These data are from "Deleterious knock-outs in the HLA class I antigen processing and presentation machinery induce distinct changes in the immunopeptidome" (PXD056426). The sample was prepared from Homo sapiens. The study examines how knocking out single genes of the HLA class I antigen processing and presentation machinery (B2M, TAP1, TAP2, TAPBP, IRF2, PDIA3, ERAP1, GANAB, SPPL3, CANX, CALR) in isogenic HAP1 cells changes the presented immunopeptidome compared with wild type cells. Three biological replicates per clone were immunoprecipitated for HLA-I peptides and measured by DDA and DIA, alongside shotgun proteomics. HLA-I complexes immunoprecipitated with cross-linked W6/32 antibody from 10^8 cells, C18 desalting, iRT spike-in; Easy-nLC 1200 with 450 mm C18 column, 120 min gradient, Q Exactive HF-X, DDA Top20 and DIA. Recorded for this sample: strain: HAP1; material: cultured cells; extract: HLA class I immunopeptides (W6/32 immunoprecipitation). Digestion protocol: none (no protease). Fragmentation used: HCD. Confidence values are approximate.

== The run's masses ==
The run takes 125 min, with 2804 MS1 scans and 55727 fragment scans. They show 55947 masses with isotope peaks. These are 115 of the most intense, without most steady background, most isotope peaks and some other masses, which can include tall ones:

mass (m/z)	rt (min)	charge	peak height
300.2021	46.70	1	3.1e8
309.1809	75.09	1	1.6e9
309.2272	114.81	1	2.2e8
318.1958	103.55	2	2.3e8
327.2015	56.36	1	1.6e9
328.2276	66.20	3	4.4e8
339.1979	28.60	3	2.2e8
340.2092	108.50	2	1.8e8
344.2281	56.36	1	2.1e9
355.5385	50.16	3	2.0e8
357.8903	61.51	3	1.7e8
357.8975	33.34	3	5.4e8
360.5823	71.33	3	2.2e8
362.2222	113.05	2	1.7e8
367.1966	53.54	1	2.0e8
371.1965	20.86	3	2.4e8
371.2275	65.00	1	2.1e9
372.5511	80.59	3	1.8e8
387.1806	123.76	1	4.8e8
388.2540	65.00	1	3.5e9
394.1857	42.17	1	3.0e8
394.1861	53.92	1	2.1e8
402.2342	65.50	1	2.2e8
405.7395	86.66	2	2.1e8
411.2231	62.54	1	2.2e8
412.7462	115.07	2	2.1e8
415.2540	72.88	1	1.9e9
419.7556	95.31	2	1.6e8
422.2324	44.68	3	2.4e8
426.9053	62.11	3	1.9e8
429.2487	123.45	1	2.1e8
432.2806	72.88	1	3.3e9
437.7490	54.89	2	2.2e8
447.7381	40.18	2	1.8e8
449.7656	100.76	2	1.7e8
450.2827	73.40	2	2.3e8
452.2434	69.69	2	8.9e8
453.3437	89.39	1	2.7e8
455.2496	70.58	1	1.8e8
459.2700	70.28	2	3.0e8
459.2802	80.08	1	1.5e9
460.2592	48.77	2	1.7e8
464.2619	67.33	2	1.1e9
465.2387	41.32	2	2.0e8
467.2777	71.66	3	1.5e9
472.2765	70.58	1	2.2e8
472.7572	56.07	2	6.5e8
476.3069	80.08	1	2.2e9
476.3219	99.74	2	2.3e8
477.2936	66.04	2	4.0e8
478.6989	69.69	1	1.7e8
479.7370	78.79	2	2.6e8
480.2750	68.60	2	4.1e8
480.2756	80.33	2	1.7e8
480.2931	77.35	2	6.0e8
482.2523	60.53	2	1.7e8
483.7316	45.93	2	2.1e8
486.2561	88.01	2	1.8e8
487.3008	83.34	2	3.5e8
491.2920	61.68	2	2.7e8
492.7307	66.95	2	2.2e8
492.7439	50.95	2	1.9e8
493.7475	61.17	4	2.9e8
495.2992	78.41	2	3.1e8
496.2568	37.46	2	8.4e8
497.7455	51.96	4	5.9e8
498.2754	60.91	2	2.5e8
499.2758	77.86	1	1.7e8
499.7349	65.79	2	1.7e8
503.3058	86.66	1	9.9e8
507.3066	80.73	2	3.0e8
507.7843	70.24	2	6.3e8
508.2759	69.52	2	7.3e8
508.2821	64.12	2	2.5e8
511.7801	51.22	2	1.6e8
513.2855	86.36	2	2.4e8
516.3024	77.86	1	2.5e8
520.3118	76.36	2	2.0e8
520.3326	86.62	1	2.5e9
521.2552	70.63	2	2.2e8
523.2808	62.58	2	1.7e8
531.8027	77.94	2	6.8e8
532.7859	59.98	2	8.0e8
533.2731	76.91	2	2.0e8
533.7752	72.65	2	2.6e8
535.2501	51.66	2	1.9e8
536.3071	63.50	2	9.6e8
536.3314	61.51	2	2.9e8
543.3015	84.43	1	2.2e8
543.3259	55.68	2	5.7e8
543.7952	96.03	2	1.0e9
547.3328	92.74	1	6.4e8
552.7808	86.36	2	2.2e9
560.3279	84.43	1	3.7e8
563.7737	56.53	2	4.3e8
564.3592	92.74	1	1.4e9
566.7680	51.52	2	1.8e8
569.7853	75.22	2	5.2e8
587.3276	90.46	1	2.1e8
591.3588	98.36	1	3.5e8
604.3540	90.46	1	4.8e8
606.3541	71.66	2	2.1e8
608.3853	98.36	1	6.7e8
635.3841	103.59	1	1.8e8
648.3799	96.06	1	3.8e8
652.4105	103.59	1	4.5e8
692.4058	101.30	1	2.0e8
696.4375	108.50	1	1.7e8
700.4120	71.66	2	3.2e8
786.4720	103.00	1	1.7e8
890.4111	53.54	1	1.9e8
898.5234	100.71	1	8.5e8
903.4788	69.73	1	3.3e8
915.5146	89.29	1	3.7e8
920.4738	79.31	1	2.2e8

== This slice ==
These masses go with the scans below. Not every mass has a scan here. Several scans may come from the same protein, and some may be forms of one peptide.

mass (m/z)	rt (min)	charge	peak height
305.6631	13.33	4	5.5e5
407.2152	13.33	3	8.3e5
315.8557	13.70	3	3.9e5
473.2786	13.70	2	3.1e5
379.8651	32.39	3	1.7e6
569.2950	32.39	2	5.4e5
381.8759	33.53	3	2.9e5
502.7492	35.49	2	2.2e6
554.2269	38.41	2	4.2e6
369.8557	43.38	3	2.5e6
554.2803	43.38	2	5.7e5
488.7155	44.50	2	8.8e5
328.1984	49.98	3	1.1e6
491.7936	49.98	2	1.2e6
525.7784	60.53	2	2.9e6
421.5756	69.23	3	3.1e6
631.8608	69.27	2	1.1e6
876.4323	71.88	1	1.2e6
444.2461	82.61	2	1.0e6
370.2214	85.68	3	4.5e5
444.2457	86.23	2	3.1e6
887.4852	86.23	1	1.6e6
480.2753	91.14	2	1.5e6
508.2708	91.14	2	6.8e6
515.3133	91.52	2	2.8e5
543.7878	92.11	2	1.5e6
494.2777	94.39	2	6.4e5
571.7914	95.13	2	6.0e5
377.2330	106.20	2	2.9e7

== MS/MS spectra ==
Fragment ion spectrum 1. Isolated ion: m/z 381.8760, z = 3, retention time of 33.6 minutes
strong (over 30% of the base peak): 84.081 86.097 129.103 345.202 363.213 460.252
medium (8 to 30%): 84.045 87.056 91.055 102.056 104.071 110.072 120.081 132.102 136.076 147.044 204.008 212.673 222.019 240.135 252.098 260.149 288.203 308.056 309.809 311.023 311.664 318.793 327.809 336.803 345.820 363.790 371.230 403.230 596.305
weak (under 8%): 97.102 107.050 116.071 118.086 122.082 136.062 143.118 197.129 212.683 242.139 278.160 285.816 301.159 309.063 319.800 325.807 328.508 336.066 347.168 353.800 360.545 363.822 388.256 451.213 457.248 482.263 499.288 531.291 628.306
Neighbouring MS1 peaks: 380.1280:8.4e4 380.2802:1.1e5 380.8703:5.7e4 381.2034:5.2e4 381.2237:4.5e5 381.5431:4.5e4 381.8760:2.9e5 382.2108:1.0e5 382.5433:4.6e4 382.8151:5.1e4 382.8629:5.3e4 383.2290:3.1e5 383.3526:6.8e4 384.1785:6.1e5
Fragment ions: y1 +L (132.10), y2 +R (288.20), y3 +D (403.23), y4 +G (460.25), y5 +A (531.29), b3 +KEL (371.23), b4 +Q (499.29), y6-NH3 (628.31), b2-H2O (240.14), b4-NH3 (482.26), b5-NH3 (596.31), imm(E-H2O) (84.05), imm(K-NH3) (84.08), imm(L/I) (86.10), imm(N) (87.06), imm(E) (102.06)
Likeliest peptide: KELQNAGDRL, 0.99
Source protein: Plectin (PLEC, Q15149)

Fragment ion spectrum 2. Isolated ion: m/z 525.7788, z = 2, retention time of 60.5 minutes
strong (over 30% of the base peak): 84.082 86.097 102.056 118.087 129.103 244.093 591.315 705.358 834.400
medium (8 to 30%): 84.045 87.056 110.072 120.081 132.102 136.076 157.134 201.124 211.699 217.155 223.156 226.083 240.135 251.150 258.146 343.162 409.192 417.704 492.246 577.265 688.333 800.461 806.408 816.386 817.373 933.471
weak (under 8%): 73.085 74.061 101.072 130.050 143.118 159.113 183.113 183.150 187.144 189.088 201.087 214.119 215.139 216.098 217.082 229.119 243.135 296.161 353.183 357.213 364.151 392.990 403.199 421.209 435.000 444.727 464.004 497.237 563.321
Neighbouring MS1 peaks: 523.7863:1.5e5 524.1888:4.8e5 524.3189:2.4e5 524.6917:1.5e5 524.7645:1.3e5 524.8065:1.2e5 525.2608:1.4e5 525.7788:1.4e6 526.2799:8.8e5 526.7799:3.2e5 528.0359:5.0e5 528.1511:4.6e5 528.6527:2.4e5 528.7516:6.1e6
Fragment ions: y1 +V (118.09), y2 +V (217.16), b2 +KE (258.15), b3 +Y (421.21), b4 +A (492.25), b5 +V (591.32), b5^2 (296.16), b6 +N (705.36), b6^2 (353.18), b7 +E (834.40), b7^2 (417.70), b8 +V (933.47), b2-H2O (240.14), b3-H2O (403.20), b6-NH3 (688.33), b7-H2O (816.39), b7-NH3 (817.37), b7-NH3^2 (409.19), a5 (563.32), a7 (806.41), int EV-CO (201.12), int VN (214.12), int NE-CO (216.10), int NE-H2O (226.08), int EV (229.12), int NE (244.09), int VNE (343.16), int EYA (364.15), imm(E-H2O) (84.05), imm(K-NH3) (84.08), imm(N) (87.06), imm(E) (102.06), imm(Y) (136.08)
Likeliest peptide: KEYAVNEVV, 0.99
Source protein: Mortality factor 4-like protein 1 (MORF4L1, Q9UBU8) (or a close relative)

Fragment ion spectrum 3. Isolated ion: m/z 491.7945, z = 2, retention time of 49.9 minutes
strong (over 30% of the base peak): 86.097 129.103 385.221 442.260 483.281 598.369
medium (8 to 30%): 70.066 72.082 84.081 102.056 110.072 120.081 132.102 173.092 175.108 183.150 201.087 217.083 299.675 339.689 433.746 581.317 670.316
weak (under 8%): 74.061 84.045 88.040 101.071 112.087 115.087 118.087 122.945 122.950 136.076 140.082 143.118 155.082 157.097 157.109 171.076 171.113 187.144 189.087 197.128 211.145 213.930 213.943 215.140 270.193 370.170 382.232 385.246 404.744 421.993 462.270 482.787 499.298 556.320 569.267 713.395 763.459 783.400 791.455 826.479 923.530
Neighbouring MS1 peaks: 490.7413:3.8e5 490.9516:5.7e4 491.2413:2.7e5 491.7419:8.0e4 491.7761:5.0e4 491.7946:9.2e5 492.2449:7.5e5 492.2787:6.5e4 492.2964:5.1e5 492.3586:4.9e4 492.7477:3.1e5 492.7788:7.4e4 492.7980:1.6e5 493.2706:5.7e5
Fragment ions: y1 +V (118.09), y2 +G (175.11), y4 +PI (385.25), y6 +GR (598.37), y7 +D (713.40), y8 +L (826.48), b2 +RL (270.19), b3 +D (385.22), b5^2 +GR (299.68), b7^2 +PI (404.74), y2-H2O (157.10), b5-NH3 (581.32), b6-NH3^2 (339.69), b7-NH3 (791.46), parent-H2O^2 (482.79), parent-NH3^2 (483.28), int IG-CO (143.12), int IG (171.11), int PI-CO (183.15), int PI (211.15), imm(P) (70.07), imm(V) (72.08), imm(L/I) (86.10), imm(D) (88.04), imm(R-NH3) (112.09)
Likeliest peptide: RLDGRPIGV, 0.99
Source protein: Immunoglobulin superfamily DCC subclass member 3 (IGDCC3, Q8IVU1)

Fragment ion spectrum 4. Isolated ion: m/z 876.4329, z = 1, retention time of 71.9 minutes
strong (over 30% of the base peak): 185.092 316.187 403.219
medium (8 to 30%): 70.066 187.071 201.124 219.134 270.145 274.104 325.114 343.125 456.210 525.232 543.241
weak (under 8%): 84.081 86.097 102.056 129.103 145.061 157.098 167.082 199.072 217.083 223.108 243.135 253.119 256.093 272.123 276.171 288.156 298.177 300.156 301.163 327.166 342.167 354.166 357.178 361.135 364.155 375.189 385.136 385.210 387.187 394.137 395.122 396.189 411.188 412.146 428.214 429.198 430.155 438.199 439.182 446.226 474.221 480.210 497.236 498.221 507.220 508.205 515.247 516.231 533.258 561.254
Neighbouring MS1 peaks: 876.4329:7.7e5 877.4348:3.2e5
Fragment ions: y2 +SL (219.13), y3 +P (316.19), y4 +S (403.22), b2 +GE (187.07), b3 +S (274.10), b4 +S (361.14), b5 +L (474.22), b6 +S (561.25), y2-H2O (201.12), y3-H2O (298.18), y4-H2O (385.21), b4-H2O (343.13), b5-H2O (456.21), b6-H2O (543.24), a5 (446.23), a6 (533.26), int SP-CO (157.10), int SP-H2O (167.08), int SP (185.09), int ES-H2O (199.07), int ES (217.08), int SSL-H2O (270.15), int SPS (272.12), int SSL (288.16), int SSLS (375.19), imm(P) (70.07), imm(L/I) (86.10), imm(E) (102.06)
Likeliest peptide: GESSLSPSL, 0.99
Source protein: Ubiquitin carboxyl-terminal hydrolase 9X (USP9X, Q93008)

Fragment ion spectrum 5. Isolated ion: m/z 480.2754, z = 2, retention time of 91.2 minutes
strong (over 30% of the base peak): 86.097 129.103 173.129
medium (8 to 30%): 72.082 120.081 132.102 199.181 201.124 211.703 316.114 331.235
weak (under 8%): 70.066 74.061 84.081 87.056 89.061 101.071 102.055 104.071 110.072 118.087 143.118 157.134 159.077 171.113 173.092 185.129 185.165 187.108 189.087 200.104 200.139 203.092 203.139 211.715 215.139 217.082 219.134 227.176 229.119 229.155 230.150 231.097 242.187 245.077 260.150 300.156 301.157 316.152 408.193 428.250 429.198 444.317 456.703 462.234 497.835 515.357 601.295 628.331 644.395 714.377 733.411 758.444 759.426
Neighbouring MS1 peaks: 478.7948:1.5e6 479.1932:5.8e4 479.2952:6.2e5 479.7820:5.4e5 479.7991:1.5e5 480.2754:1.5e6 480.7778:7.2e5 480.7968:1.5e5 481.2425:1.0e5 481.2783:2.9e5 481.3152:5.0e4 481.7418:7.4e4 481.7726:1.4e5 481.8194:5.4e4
Fragment ions: y1 +L (132.10), y2 +A (203.14), y3 +K (331.24), y4 +L (444.32), y5 +A (515.36), y6 +E (644.40), y7 +D (759.43), b2 +SL (201.12), b3 +D (316.15), y2-H2O (185.13), y8-NH3^2 (428.25), a2 (173.13), int KA (200.14), int DE-CO (217.08), int LD (229.12), int LK (242.19), int DE (245.08), int DEA (316.11), int LDEA (429.20), imm(K-NH3) (84.08), imm(L/I) (86.10), imm(E) (102.06)
Likeliest peptide: SLDEALKAL, 0.99
Source protein: Ubiquitin carboxyl-terminal hydrolase 9X (USP9X, Q93008) (or a close relative)

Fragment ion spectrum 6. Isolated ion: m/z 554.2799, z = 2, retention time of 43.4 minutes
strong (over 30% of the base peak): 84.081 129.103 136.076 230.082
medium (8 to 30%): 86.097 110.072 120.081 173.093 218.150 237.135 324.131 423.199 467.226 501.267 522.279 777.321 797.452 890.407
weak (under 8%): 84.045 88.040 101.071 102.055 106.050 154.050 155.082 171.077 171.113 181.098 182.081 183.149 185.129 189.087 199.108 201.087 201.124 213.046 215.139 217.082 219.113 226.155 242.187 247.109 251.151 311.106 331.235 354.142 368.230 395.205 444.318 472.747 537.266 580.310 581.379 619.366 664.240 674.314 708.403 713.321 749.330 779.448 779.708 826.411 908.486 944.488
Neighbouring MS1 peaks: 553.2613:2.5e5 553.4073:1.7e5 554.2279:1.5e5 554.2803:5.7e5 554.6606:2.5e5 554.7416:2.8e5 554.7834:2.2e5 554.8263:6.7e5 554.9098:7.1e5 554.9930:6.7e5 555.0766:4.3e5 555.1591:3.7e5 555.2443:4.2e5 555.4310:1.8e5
Fragment ions: y2 +KA (218.15), y3 +L (331.24), y4 +L (444.32), y5 +H (581.38), y7 +SE (797.45), y8 +M[+15.9949] (944.49), y8^2 (472.75), b2 +YM[+15.9949] (311.11), b5 +SEH (664.24), b6 +L (777.32), b7 +L (890.41), y2-NH3 (201.12), y7-H2O (779.45), b2-CH4SO (247.11), b6-CH4SO (713.32), b7-CH4SO (826.41), a6 (749.33), parent-CH4SO^2 (522.28), int SEH (354.14), int SEHL (467.23), imm(E-H2O) (84.05), imm(K-NH3) (84.08), imm(L/I) (86.10), imm(E) (102.06), imm(H) (110.07), imm(Y) (136.08)
Likeliest peptide: YM[+15.9949]SEHLLKA, 0.99
Source protein: Serine/threonine-protein kinase PLK1 (PLK1, P53350)

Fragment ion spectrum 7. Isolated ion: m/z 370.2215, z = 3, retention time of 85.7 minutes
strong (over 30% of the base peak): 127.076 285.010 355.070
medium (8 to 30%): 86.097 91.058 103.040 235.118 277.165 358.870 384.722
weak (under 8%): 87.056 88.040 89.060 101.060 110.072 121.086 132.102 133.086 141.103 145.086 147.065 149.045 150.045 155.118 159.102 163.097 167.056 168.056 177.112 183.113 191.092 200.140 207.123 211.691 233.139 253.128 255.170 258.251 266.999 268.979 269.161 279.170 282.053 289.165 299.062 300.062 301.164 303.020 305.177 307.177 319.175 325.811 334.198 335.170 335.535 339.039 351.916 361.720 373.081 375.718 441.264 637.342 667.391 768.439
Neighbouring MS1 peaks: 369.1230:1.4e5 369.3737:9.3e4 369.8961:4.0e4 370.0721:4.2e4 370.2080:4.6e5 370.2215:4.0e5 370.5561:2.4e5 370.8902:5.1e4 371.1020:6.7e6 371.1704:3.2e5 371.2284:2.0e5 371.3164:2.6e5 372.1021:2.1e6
Fragment ions: y1 +L (132.10), y2 +H (269.16), y5 +ERI (667.39), y5^2 (334.20), y6 +T (768.44), y6^2 (384.72), y7^2 +L (441.26), y6-H2O^2 (375.72), a1 (87.06), a2 (200.14), imm(L/I) (86.10), imm(H) (110.07)
Likeliest peptide: NLLTERIHL, 0.90
Source protein: Gamma-glutamylcyclotransferase (GGCT, O75223)

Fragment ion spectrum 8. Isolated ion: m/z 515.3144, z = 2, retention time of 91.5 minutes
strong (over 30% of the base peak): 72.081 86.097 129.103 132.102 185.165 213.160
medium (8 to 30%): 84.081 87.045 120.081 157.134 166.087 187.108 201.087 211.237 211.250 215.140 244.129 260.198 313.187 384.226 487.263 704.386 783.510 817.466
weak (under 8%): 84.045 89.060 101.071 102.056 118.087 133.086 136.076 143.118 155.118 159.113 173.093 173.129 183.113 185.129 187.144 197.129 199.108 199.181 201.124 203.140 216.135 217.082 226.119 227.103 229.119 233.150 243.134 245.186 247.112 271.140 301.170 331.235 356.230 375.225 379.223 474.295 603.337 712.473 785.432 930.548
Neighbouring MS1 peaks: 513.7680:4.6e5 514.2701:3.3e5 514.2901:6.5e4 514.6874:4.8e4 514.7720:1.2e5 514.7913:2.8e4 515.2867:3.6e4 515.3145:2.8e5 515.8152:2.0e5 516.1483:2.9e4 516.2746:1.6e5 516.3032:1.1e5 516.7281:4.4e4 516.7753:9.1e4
Fragment ions: y1 +L (132.10), y2 +K (260.20), y3 +D (375.23), y4 +V (474.30), y5 +E (603.34), y6 +T (704.39), y7 +L (817.47), y8 +L (930.55), b2 +VL (213.16), a2 (185.17), int LT-CO (187.14), int LT-H2O (197.13), int EV-CO (201.12), int LT (215.14), int DK-CO (216.14), int EV (229.12), int DK (244.13), imm(V) (72.08), imm(E-H2O) (84.05), imm(K-NH3) (84.08), imm(L/I) (86.10), imm(E) (102.06)
Likeliest peptide: VLLTEVDKL, 0.99
Source protein: Replication factor C subunit 3 (RFC3, P40938)

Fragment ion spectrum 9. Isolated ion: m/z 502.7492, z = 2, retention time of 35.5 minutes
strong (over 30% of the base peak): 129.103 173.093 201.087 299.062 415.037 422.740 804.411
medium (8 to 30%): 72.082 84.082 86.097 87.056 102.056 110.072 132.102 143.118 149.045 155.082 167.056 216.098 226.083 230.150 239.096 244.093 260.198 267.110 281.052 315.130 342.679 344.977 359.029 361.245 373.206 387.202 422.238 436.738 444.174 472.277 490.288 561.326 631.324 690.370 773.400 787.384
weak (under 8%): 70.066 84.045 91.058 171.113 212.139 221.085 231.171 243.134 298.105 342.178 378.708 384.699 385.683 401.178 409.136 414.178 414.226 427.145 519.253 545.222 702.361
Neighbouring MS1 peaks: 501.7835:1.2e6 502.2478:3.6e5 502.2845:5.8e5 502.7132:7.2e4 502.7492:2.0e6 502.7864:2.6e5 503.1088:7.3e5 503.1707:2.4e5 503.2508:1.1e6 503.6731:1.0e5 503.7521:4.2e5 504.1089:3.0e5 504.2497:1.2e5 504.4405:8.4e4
Fragment ions: y1 +L (132.10), y2 +K (260.20), y3 +T (361.25), y4 +E (490.29), y5 +A (561.33), y6 +E (690.37), y7 +N (804.41), b2 +AE (201.09), b3 +N (315.13), b4 +E (444.17), y4-H2O (472.28), y7-NH3 (787.38), b3-NH3 (298.11), b4-NH3 (427.15), a2 (173.09), imm(E-H2O) (84.05), imm(K-NH3) (84.08), imm(L/I) (86.10), imm(N) (87.06), imm(E) (102.06)
Likeliest peptide: AENEAETKL, 0.99
Source protein: Bifunctional glutamate/proline--tRNA ligase (EPRS1, P07814)

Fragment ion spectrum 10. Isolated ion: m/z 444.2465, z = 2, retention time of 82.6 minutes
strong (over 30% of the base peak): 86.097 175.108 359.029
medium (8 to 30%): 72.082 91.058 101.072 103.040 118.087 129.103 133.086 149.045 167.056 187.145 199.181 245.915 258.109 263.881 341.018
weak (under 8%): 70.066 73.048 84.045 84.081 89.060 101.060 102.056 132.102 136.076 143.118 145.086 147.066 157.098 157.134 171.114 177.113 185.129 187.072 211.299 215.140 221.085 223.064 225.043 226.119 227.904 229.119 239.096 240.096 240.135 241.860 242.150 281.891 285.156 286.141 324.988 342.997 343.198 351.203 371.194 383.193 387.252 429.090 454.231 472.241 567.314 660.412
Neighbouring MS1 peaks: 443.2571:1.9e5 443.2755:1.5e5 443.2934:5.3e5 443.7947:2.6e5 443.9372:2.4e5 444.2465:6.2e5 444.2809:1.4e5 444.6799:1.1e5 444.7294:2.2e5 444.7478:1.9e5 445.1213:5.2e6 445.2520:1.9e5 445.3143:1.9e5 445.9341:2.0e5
Fragment ions: y1 +V (118.09), y2 +G (175.11), b2 +TL (215.14), b5 +GEA (472.24), y2-H2O (157.10), y3-H2O (285.16), y3-NH3 (286.14), b4-H2O (383.19), b5-H2O (454.23), b6-H2O (567.31), a2 (187.15), int GEA-H2O (240.10), int GEA (258.11), int LGEA (371.19), imm(V) (72.08), imm(E-H2O) (84.05), imm(L/I) (86.10), imm(Q) (101.07), imm(E) (102.06)
Likeliest peptide: TLGEALQGV, 0.98
Source protein: Transmembrane 9 superfamily member 3 (TM9SF3, Q9HD45)

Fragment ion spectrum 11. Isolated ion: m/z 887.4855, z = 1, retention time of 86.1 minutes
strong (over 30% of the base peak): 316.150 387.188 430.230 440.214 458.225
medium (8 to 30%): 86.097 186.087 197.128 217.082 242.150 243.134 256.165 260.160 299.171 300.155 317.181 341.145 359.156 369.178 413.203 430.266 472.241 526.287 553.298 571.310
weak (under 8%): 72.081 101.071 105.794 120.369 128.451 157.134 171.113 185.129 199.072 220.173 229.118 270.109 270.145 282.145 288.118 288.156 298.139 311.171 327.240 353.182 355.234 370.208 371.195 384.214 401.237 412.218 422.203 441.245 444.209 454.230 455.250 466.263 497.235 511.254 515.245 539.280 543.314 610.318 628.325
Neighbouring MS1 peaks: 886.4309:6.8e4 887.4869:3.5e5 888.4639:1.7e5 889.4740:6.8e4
Fragment ions: y2 +QL (260.16), y3 +G (317.18), y4 +I (430.27), b2 +SE (217.08), b3 +V (316.15), b4 +A (387.19), b5 +A (458.23), b6 +I (571.31), b7 +G (628.33), y2-H2O (242.15), y3-H2O (299.17), b4-H2O (369.18), b5-H2O (440.21), b6-H2O (553.30), b7-H2O (610.32), a3 (288.16), a5 (430.23), a6 (543.31), int AI-CO (157.13), int VA (171.11), int AI (185.13), int GQ (186.09), int EV (229.12), int AAI (256.17), int EVA-H2O (282.15), int EVA (300.16), int VAAI (355.23), int AIGQ (370.21), int EVAA (371.20), imm(V) (72.08), imm(L/I) (86.10), imm(Q) (101.07)
Likeliest peptide: SEVAAIGQL, 0.99
Source protein: F-box/LRR-repeat protein 18 (FBXL18, Q96ME1)

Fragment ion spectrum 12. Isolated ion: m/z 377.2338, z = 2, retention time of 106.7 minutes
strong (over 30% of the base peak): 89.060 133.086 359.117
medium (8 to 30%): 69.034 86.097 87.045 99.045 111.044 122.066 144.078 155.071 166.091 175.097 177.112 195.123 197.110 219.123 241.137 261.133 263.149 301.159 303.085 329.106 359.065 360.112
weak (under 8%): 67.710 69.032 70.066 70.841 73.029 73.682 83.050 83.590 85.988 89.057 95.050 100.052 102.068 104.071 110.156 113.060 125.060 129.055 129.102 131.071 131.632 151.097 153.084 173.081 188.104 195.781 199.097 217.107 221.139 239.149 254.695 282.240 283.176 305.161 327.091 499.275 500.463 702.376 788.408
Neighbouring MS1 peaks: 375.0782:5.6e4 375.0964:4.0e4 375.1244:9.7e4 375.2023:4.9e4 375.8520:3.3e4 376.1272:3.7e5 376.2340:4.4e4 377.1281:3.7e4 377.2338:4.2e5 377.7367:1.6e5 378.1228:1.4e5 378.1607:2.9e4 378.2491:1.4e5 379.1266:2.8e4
Fragment ions: none made
Likeliest peptide: no confident match

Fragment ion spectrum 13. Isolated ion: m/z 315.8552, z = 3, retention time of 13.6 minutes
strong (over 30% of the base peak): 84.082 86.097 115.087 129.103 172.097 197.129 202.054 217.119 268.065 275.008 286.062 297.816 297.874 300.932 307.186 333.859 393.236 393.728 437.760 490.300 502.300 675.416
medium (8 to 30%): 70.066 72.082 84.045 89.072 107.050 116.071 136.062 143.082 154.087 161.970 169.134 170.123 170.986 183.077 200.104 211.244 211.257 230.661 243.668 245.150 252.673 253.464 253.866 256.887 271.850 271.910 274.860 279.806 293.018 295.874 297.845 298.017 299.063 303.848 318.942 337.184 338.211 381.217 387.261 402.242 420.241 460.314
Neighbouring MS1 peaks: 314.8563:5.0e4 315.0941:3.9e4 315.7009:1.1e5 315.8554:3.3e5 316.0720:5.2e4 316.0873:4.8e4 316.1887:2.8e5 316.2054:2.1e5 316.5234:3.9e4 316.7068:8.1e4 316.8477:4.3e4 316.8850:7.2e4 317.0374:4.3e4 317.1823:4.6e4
Fragment ions: y4 (490.30), y6 +GK (675.42), y6^2 (338.21), y7^2 +Q (402.24), y8^2 +A (437.76), b2 +AA (143.08), y7-H2O^2 (393.24), y7-NH3^2 (393.73), a2 (115.09), imm(Q-NH3) (84.05), imm(K-NH3) (84.08), imm(L/I) (86.10)
Likeliest peptide: AAQGKTRTL, 0.98
Source protein: Regulator of G-protein signaling 16 (RGS16, O15492)

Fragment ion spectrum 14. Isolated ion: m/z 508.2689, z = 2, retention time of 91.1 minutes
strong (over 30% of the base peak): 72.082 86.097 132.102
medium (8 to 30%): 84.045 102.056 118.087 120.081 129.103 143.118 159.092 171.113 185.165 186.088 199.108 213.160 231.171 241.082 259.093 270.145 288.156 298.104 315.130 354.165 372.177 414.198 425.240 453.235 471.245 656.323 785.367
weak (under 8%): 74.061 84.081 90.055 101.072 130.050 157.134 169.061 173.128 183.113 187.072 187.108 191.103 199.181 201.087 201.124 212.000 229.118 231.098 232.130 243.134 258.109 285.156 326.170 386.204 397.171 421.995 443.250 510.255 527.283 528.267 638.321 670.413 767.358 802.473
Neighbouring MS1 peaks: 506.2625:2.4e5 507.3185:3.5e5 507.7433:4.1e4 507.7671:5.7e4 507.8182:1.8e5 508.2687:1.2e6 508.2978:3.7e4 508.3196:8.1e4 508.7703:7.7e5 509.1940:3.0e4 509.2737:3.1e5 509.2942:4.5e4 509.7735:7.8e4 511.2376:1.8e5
Fragment ions: y1 +L (132.10), y2 +V (231.17), b2 +EE (259.09), b3 +L (372.18), b4 +V (471.25), b5 +G (528.27), b6 +Q (656.32), b7 +E (785.37), y2-H2O (213.16), y5-H2O (527.28), b2-H2O (241.08), b3-H2O (354.17), b4-H2O (453.24), b5-H2O (510.26), b6-H2O (638.32), b7-H2O (767.36), a1 (102.06), a2 (231.10), a4 (443.25), int GQ (186.09), int EV-CO (201.12), int EV (229.12), int EL (243.13), int QE (258.11), int VGQ (285.16), int GQE (315.13), int VGQE (414.20), imm(V) (72.08), imm(E-H2O) (84.05), imm(L/I) (86.10), imm(Q) (101.07)
Likeliest peptide: EELVGQEVL, 0.99
Source protein: Phospholipase A and acyltransferase 3 (PLAAT3, P53816)

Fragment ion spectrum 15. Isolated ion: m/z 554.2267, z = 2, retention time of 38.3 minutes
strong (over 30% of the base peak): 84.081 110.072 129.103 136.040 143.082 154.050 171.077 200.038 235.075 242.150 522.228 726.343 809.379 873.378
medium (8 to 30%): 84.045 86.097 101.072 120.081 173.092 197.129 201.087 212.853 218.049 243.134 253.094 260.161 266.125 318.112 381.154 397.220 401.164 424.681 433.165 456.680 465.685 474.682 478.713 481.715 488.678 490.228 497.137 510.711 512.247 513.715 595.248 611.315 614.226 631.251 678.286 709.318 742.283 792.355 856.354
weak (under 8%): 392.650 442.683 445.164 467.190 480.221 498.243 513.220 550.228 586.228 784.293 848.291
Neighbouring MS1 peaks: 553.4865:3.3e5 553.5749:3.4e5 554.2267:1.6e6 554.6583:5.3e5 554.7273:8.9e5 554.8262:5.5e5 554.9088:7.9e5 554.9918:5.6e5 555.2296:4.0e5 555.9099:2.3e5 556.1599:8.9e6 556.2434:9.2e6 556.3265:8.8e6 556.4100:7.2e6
Fragment ions: none made
Likeliest peptide: unassigned

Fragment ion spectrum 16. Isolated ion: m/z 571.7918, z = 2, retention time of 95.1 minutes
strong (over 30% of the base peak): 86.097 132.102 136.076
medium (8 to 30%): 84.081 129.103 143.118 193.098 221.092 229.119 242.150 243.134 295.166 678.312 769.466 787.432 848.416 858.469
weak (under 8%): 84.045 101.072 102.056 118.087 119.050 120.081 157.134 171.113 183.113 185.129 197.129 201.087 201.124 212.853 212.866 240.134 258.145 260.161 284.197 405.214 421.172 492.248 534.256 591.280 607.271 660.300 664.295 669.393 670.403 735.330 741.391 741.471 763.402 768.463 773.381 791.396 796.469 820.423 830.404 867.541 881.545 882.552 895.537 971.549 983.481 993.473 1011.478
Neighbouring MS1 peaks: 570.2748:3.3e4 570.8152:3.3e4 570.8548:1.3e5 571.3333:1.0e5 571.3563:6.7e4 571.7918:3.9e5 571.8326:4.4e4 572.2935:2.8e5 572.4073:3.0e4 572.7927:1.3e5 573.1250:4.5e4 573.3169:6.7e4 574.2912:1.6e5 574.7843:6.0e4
Fragment ions: y1 +L (132.10), y2 +Y (295.17), b2 +KE (258.15), b3 +F (405.21), b4 +S (492.25), b5 +D (607.27), b6 +A (678.31), b7 +L (791.40), b8 +G (848.42), b9 +Y (1011.48), b2-H2O (240.13), b6-H2O (660.30), b7-H2O (773.38), b8-H2O (830.40), b9-H2O (993.47), a7 (763.40), a8 (820.42), a9 (983.48), int LG-CO (143.12), int AL-CO (157.13), int LG (171.11), int AL (185.13), int GY-CO (193.10), int GY (221.09), int ALG (242.15), int FSDA (421.17), imm(E-H2O) (84.05), imm(K-NH3) (84.08), imm(L/I) (86.10), imm(E) (102.06), imm(F) (120.08), imm(Y) (136.08)
Likeliest peptide: KEFSDALGYL, 0.99
Source protein: Sterol regulatory element-binding protein 1 (SREBF1, P36956)

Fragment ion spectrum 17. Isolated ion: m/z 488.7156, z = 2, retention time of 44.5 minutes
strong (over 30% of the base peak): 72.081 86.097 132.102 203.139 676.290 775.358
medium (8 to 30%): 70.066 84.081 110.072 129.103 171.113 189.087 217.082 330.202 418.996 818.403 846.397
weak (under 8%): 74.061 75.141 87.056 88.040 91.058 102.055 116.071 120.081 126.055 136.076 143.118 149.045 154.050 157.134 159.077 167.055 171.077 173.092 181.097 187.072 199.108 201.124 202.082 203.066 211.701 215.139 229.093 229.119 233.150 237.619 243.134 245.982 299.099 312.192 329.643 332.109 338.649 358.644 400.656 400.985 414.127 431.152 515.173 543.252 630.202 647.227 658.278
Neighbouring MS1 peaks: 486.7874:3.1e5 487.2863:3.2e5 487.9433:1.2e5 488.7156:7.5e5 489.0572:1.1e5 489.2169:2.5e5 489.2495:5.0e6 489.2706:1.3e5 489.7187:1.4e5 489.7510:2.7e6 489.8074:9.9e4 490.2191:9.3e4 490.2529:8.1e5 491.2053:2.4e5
Fragment ions: y1 +L (132.10), y2 +T (233.15), y3 +P (330.20), b2 +SE (217.08), b3 +D (332.11), b6 +SNN (647.23), y2-H2O (215.14), y3-H2O (312.19), b5-H2O (515.17), b6-NH3 (630.20), a2 (189.09), int DSNN (431.15), imm(P) (70.07), imm(T) (74.06), imm(L/I) (86.10), imm(N) (87.06), imm(D) (88.04), imm(E) (102.06)
Likeliest peptide: SEDSNNPTL, 0.99
Source protein: Zinc finger protein 215 (ZNF215, Q9UL58)

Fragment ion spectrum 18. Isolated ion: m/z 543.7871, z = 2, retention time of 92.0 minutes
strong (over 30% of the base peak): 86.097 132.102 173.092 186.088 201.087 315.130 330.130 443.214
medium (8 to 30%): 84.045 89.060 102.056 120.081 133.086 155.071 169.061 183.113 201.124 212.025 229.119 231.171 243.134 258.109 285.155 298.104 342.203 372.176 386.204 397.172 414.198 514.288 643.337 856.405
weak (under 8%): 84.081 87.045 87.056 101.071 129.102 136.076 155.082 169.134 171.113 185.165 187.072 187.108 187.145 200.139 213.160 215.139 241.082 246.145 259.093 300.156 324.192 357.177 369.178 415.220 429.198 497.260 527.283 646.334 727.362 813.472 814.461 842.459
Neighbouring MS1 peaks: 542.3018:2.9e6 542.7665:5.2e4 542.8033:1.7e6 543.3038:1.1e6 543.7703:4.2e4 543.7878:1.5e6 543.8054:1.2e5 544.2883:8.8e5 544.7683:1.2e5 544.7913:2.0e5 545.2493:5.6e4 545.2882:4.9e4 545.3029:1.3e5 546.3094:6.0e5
Compared with scan 14, this peptide measures about 71.04 Da heavier. Shared peaks include scan 14's y1 and y2. Shifted by that mass: that scan's b2 to 330.13 (b3 here), b3 to 443.21 (b4 here), b6 to 727.36 (b7 here), b7 to 856.41 (b8 here).
Fragment ions: y1 +L (132.10), y2 +V (231.17), b2 +AE (201.09), b3 +E (330.13), b4 +L (443.21), b7 +VGQ (727.36), b8 +E (856.41), y2-H2O (213.16), y3-H2O (342.20), y5-H2O (527.28), a2 (173.09), a4 (415.22), int GQ (186.09), int EV-CO (201.12), int EL-CO (215.14), int EV (229.12), int EE-H2O (241.08), int EL (243.13), int QE (258.11), int EE (259.09), int VGQ (285.16), int GQE (315.13), int QEV (357.18), int EEL (372.18), int VGQE (414.20), imm(E-H2O) (84.05), imm(L/I) (86.10), imm(Q) (101.07), imm(E) (102.06)
Likeliest peptide: AEELVGQEVL, 0.99
Source protein: Phospholipase A and acyltransferase 3 (PLAAT3, P53816)

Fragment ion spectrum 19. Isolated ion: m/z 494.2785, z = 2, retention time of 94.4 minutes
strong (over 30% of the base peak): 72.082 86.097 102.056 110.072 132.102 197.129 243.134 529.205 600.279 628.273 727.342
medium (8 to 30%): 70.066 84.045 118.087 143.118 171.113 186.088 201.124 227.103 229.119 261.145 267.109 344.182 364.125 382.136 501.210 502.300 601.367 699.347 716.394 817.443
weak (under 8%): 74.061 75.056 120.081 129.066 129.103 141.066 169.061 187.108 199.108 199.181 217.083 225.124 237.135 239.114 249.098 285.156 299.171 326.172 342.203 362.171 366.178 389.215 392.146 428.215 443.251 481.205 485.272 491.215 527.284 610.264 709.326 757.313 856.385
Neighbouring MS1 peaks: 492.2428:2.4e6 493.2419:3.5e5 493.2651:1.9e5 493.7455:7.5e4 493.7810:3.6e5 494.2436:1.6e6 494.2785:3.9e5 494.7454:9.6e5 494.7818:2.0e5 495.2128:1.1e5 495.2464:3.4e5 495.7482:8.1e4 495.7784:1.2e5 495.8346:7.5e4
Fragment ions: y1 +V (118.09), y3 +RD (389.22), y4 +I (502.30), y5 +V (601.37), y6 +D (716.39), y7 +T (817.44), b2 +GL (171.11), a2 (143.12), parent-H2O^2 (485.27), imm(V) (72.08), imm(T) (74.06), imm(L/I) (86.10)
Likeliest peptide: GLTDVIRDV, 0.99
Source protein: F-box/LRR-repeat protein 18 (FBXL18, Q96ME1)

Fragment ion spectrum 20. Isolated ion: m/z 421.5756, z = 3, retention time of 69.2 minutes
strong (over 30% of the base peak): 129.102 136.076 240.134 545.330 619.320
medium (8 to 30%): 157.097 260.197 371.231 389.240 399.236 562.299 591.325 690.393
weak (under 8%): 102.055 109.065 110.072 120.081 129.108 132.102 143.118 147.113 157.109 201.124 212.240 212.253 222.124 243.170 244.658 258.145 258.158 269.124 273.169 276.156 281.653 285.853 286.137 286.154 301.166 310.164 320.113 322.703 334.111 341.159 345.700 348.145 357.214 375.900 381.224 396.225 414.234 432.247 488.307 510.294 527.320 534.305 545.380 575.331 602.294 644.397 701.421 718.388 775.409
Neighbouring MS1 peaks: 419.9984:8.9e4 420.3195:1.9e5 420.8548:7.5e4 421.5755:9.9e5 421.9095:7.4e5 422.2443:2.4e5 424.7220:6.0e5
Fragment ions: y1 +L (132.10), y2 +K (260.20), y3 +E (389.24), y4 +V (488.31), y4^2 (244.66), y5 +G (545.33), y5^2 (273.17), y6 +V (644.40), y6^2 (322.70), y7 +G (701.42), b2 +RE (286.15), b3 +L (399.24), b4 +Y (562.30), b4^2 (281.65), b5 +G (619.32), b5^2 (310.16), b6 +V (718.39), b7 +G (775.41), y2-NH3 (243.17), y3-H2O (371.23), y5-H2O (527.32), b2-NH3 (269.12), b3-H2O (381.22), b5-NH3 (602.29), a2 (258.16), a4 (534.31), a5 (591.33), a6 (690.39), int GV-CO (129.10), int GV (157.10), int EK-H2O (240.13), int EK (258.15), int VEK (357.21), int GVEK (414.23), imm(E) (102.06), imm(Y) (136.08)
Likeliest peptide: RELYGVGVEKL, 0.99
Source protein: Replication factor C subunit 3 (RFC3, P40938)

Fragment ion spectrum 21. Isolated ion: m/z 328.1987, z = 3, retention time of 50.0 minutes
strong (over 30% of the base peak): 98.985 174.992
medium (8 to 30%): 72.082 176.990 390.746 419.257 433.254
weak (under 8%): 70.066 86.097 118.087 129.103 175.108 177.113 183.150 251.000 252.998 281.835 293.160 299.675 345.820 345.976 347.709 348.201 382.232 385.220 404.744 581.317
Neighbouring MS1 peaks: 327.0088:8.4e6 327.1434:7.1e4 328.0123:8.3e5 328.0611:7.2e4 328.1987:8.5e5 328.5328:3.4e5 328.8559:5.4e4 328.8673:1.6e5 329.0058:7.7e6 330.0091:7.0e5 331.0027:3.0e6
Same neutral mass as scan 3, in a different charge state and at about the same time. Shared peaks include scan 3's b3, b5^2, b7^2, y1 and y2.
Fragment ions: y1 +V (118.09), y2 +G (175.11), b3 +RLD (385.22), b5^2 +GR (299.68), b6^2 +P (348.20), b7^2 +I (404.74), b8^2 +G (433.25), b5-NH3 (581.32), imm(P) (70.07), imm(V) (72.08), imm(L/I) (86.10)
Likeliest peptide: RLDGRPIGV, 0.99
Source protein: Immunoglobulin superfamily DCC subclass member 3 (IGDCC3, Q8IVU1)

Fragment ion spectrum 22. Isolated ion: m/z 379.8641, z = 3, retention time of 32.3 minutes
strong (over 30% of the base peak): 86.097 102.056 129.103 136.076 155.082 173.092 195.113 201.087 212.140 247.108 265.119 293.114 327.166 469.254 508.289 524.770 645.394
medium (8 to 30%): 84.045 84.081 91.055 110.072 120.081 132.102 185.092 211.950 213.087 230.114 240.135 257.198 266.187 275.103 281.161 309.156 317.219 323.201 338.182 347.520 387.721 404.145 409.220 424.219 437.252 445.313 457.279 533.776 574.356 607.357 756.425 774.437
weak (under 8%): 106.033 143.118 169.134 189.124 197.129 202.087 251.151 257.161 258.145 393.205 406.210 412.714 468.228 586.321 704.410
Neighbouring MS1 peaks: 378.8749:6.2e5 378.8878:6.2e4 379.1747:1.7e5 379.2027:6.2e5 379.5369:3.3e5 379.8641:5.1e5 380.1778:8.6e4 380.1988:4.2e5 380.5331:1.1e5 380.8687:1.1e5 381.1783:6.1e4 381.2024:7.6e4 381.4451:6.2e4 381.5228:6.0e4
Fragment ions: y1 +L (132.10), y2 +G (189.12), y3 +K (317.22), y4 +K (445.31), y5 +E (574.36), y6 +A (645.39), y6^2 (323.20), y7 +E (774.44), y7^2 (387.72), y8^2 +Y (469.25), y9^2 +E (533.78), b2 +AE (201.09), y7-H2O (756.43), y9-H2O^2 (524.77), a2 (173.09), int AEKK (457.28), imm(E-H2O) (84.05), imm(K-NH3) (84.08), imm(L/I) (86.10), imm(E) (102.06), imm(Y) (136.08)
Likeliest peptide: AEYEAEKKGL, 0.99
Source protein: Transcriptional regulator ATRX (ATRX, P46100)

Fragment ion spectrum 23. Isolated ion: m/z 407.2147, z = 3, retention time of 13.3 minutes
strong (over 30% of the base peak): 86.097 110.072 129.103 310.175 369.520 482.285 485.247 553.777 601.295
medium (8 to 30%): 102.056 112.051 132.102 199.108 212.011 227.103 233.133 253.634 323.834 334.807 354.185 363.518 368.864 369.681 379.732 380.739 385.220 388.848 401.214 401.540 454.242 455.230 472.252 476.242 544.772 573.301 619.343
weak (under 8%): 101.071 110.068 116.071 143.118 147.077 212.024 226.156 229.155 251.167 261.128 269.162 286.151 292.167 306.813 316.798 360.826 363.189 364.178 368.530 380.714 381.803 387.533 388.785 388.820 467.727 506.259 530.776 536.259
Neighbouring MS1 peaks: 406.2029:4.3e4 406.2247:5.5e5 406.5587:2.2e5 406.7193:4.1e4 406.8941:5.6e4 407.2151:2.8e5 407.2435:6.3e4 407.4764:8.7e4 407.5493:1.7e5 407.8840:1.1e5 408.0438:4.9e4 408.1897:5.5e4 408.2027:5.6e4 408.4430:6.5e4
Fragment ions: y1 +L (132.10), y2 +H (269.16), y4 +GR (482.29), y5 +H (619.34), y5^2 (310.18), b2 +RE (286.15), b3 +V (385.22), b4 +S (472.25), b5 +E (601.30), b6^2 +H (369.68), b8^2 +GR (476.24), b9^2 +H (544.77), y4-NH3^2 (233.13), b4-H2O (454.24), b4-NH3 (455.23), b8-NH3^2 (467.73), b9-NH3^2 (536.26), a5 (573.30), parent-H2O^3 (401.21), parent-NH3^3 (401.54), imm(L/I) (86.10), imm(E) (102.06), imm(H) (110.07)
Likeliest peptide: REVSEHGRHL, 0.99
Source protein: Ubiquitin carboxyl-terminal hydrolase 9X (USP9X, Q93008)

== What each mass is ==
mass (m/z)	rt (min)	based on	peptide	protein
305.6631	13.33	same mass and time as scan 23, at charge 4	REVSEHGRHL	USP9X
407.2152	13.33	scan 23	REVSEHGRHL	USP9X
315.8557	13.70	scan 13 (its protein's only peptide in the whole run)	AAQGKTRTL	RGS16 (rests on one peptide)
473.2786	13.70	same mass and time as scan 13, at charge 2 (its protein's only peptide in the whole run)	AAQGKTRTL	RGS16 (rests on one peptide)
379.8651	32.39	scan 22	AEYEAEKKGL	ATRX
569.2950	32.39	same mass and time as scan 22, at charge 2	AEYEAEKKGL	ATRX
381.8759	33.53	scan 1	KELQNAGDRL	PLEC
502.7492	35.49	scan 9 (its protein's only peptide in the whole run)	AENEAETKL	EPRS1 (rests on one peptide)
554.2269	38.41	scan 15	unassigned	-
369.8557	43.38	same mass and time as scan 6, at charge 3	YM[+15.9949]SEHLLKA	PLK1
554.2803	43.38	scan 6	YM[+15.9949]SEHLLKA	PLK1
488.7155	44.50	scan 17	SEDSNNPTL	ZNF215
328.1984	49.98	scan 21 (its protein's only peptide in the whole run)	RLDGRPIGV	IGDCC3 (rests on one peptide)
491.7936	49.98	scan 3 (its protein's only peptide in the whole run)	RLDGRPIGV	IGDCC3 (rests on one peptide)
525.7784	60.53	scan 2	KEYAVNEVV	MORF4L1 (or a close relative)
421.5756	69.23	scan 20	RELYGVGVEKL	RFC3
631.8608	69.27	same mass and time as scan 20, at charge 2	RELYGVGVEKL	RFC3
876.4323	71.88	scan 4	GESSLSPSL	USP9X
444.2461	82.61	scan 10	TLGEALQGV	TM9SF3
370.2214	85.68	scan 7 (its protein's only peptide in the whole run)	NLLTERIHL	GGCT (rests on one peptide)
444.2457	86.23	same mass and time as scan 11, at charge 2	SEVAAIGQL	FBXL18
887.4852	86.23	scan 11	SEVAAIGQL	FBXL18
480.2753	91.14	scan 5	SLDEALKAL	USP9X (or a close relative)
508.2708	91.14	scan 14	EELVGQEVL	PLAAT3
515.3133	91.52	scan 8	VLLTEVDKL	RFC3
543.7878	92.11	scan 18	AEELVGQEVL	PLAAT3
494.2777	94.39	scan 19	GLTDVIRDV	FBXL18
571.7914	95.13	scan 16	KEFSDALGYL	SREBF1
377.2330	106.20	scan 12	unassigned	-

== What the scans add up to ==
- Scans 4, 5 and 23: 3 peptides of Ubiquitin carboxyl-terminal hydrolase 9X (USP9X, Q93008). These scans cover residues 1068-1076, 1696-1704 and 2166-2175 of its 2554 residues. 1 of the peptides could also come from a close relative.
- Scans 8 and 20: 2 peptides of Replication factor C subunit 3 (RFC3, P40938). These scans cover residues 57-67 and 132-140 of its 356 residues.
- Scans 11 and 19: 2 peptides of F-box/LRR-repeat protein 18 (FBXL18, Q96ME1). These scans cover residues 522-530 and 686-694 of its 718 residues.
- Scans 14 and 18: 2 peptides of Phospholipase A and acyltransferase 3 (PLAAT3, P53816). These scans cover residues 96-105 of its 162 residues.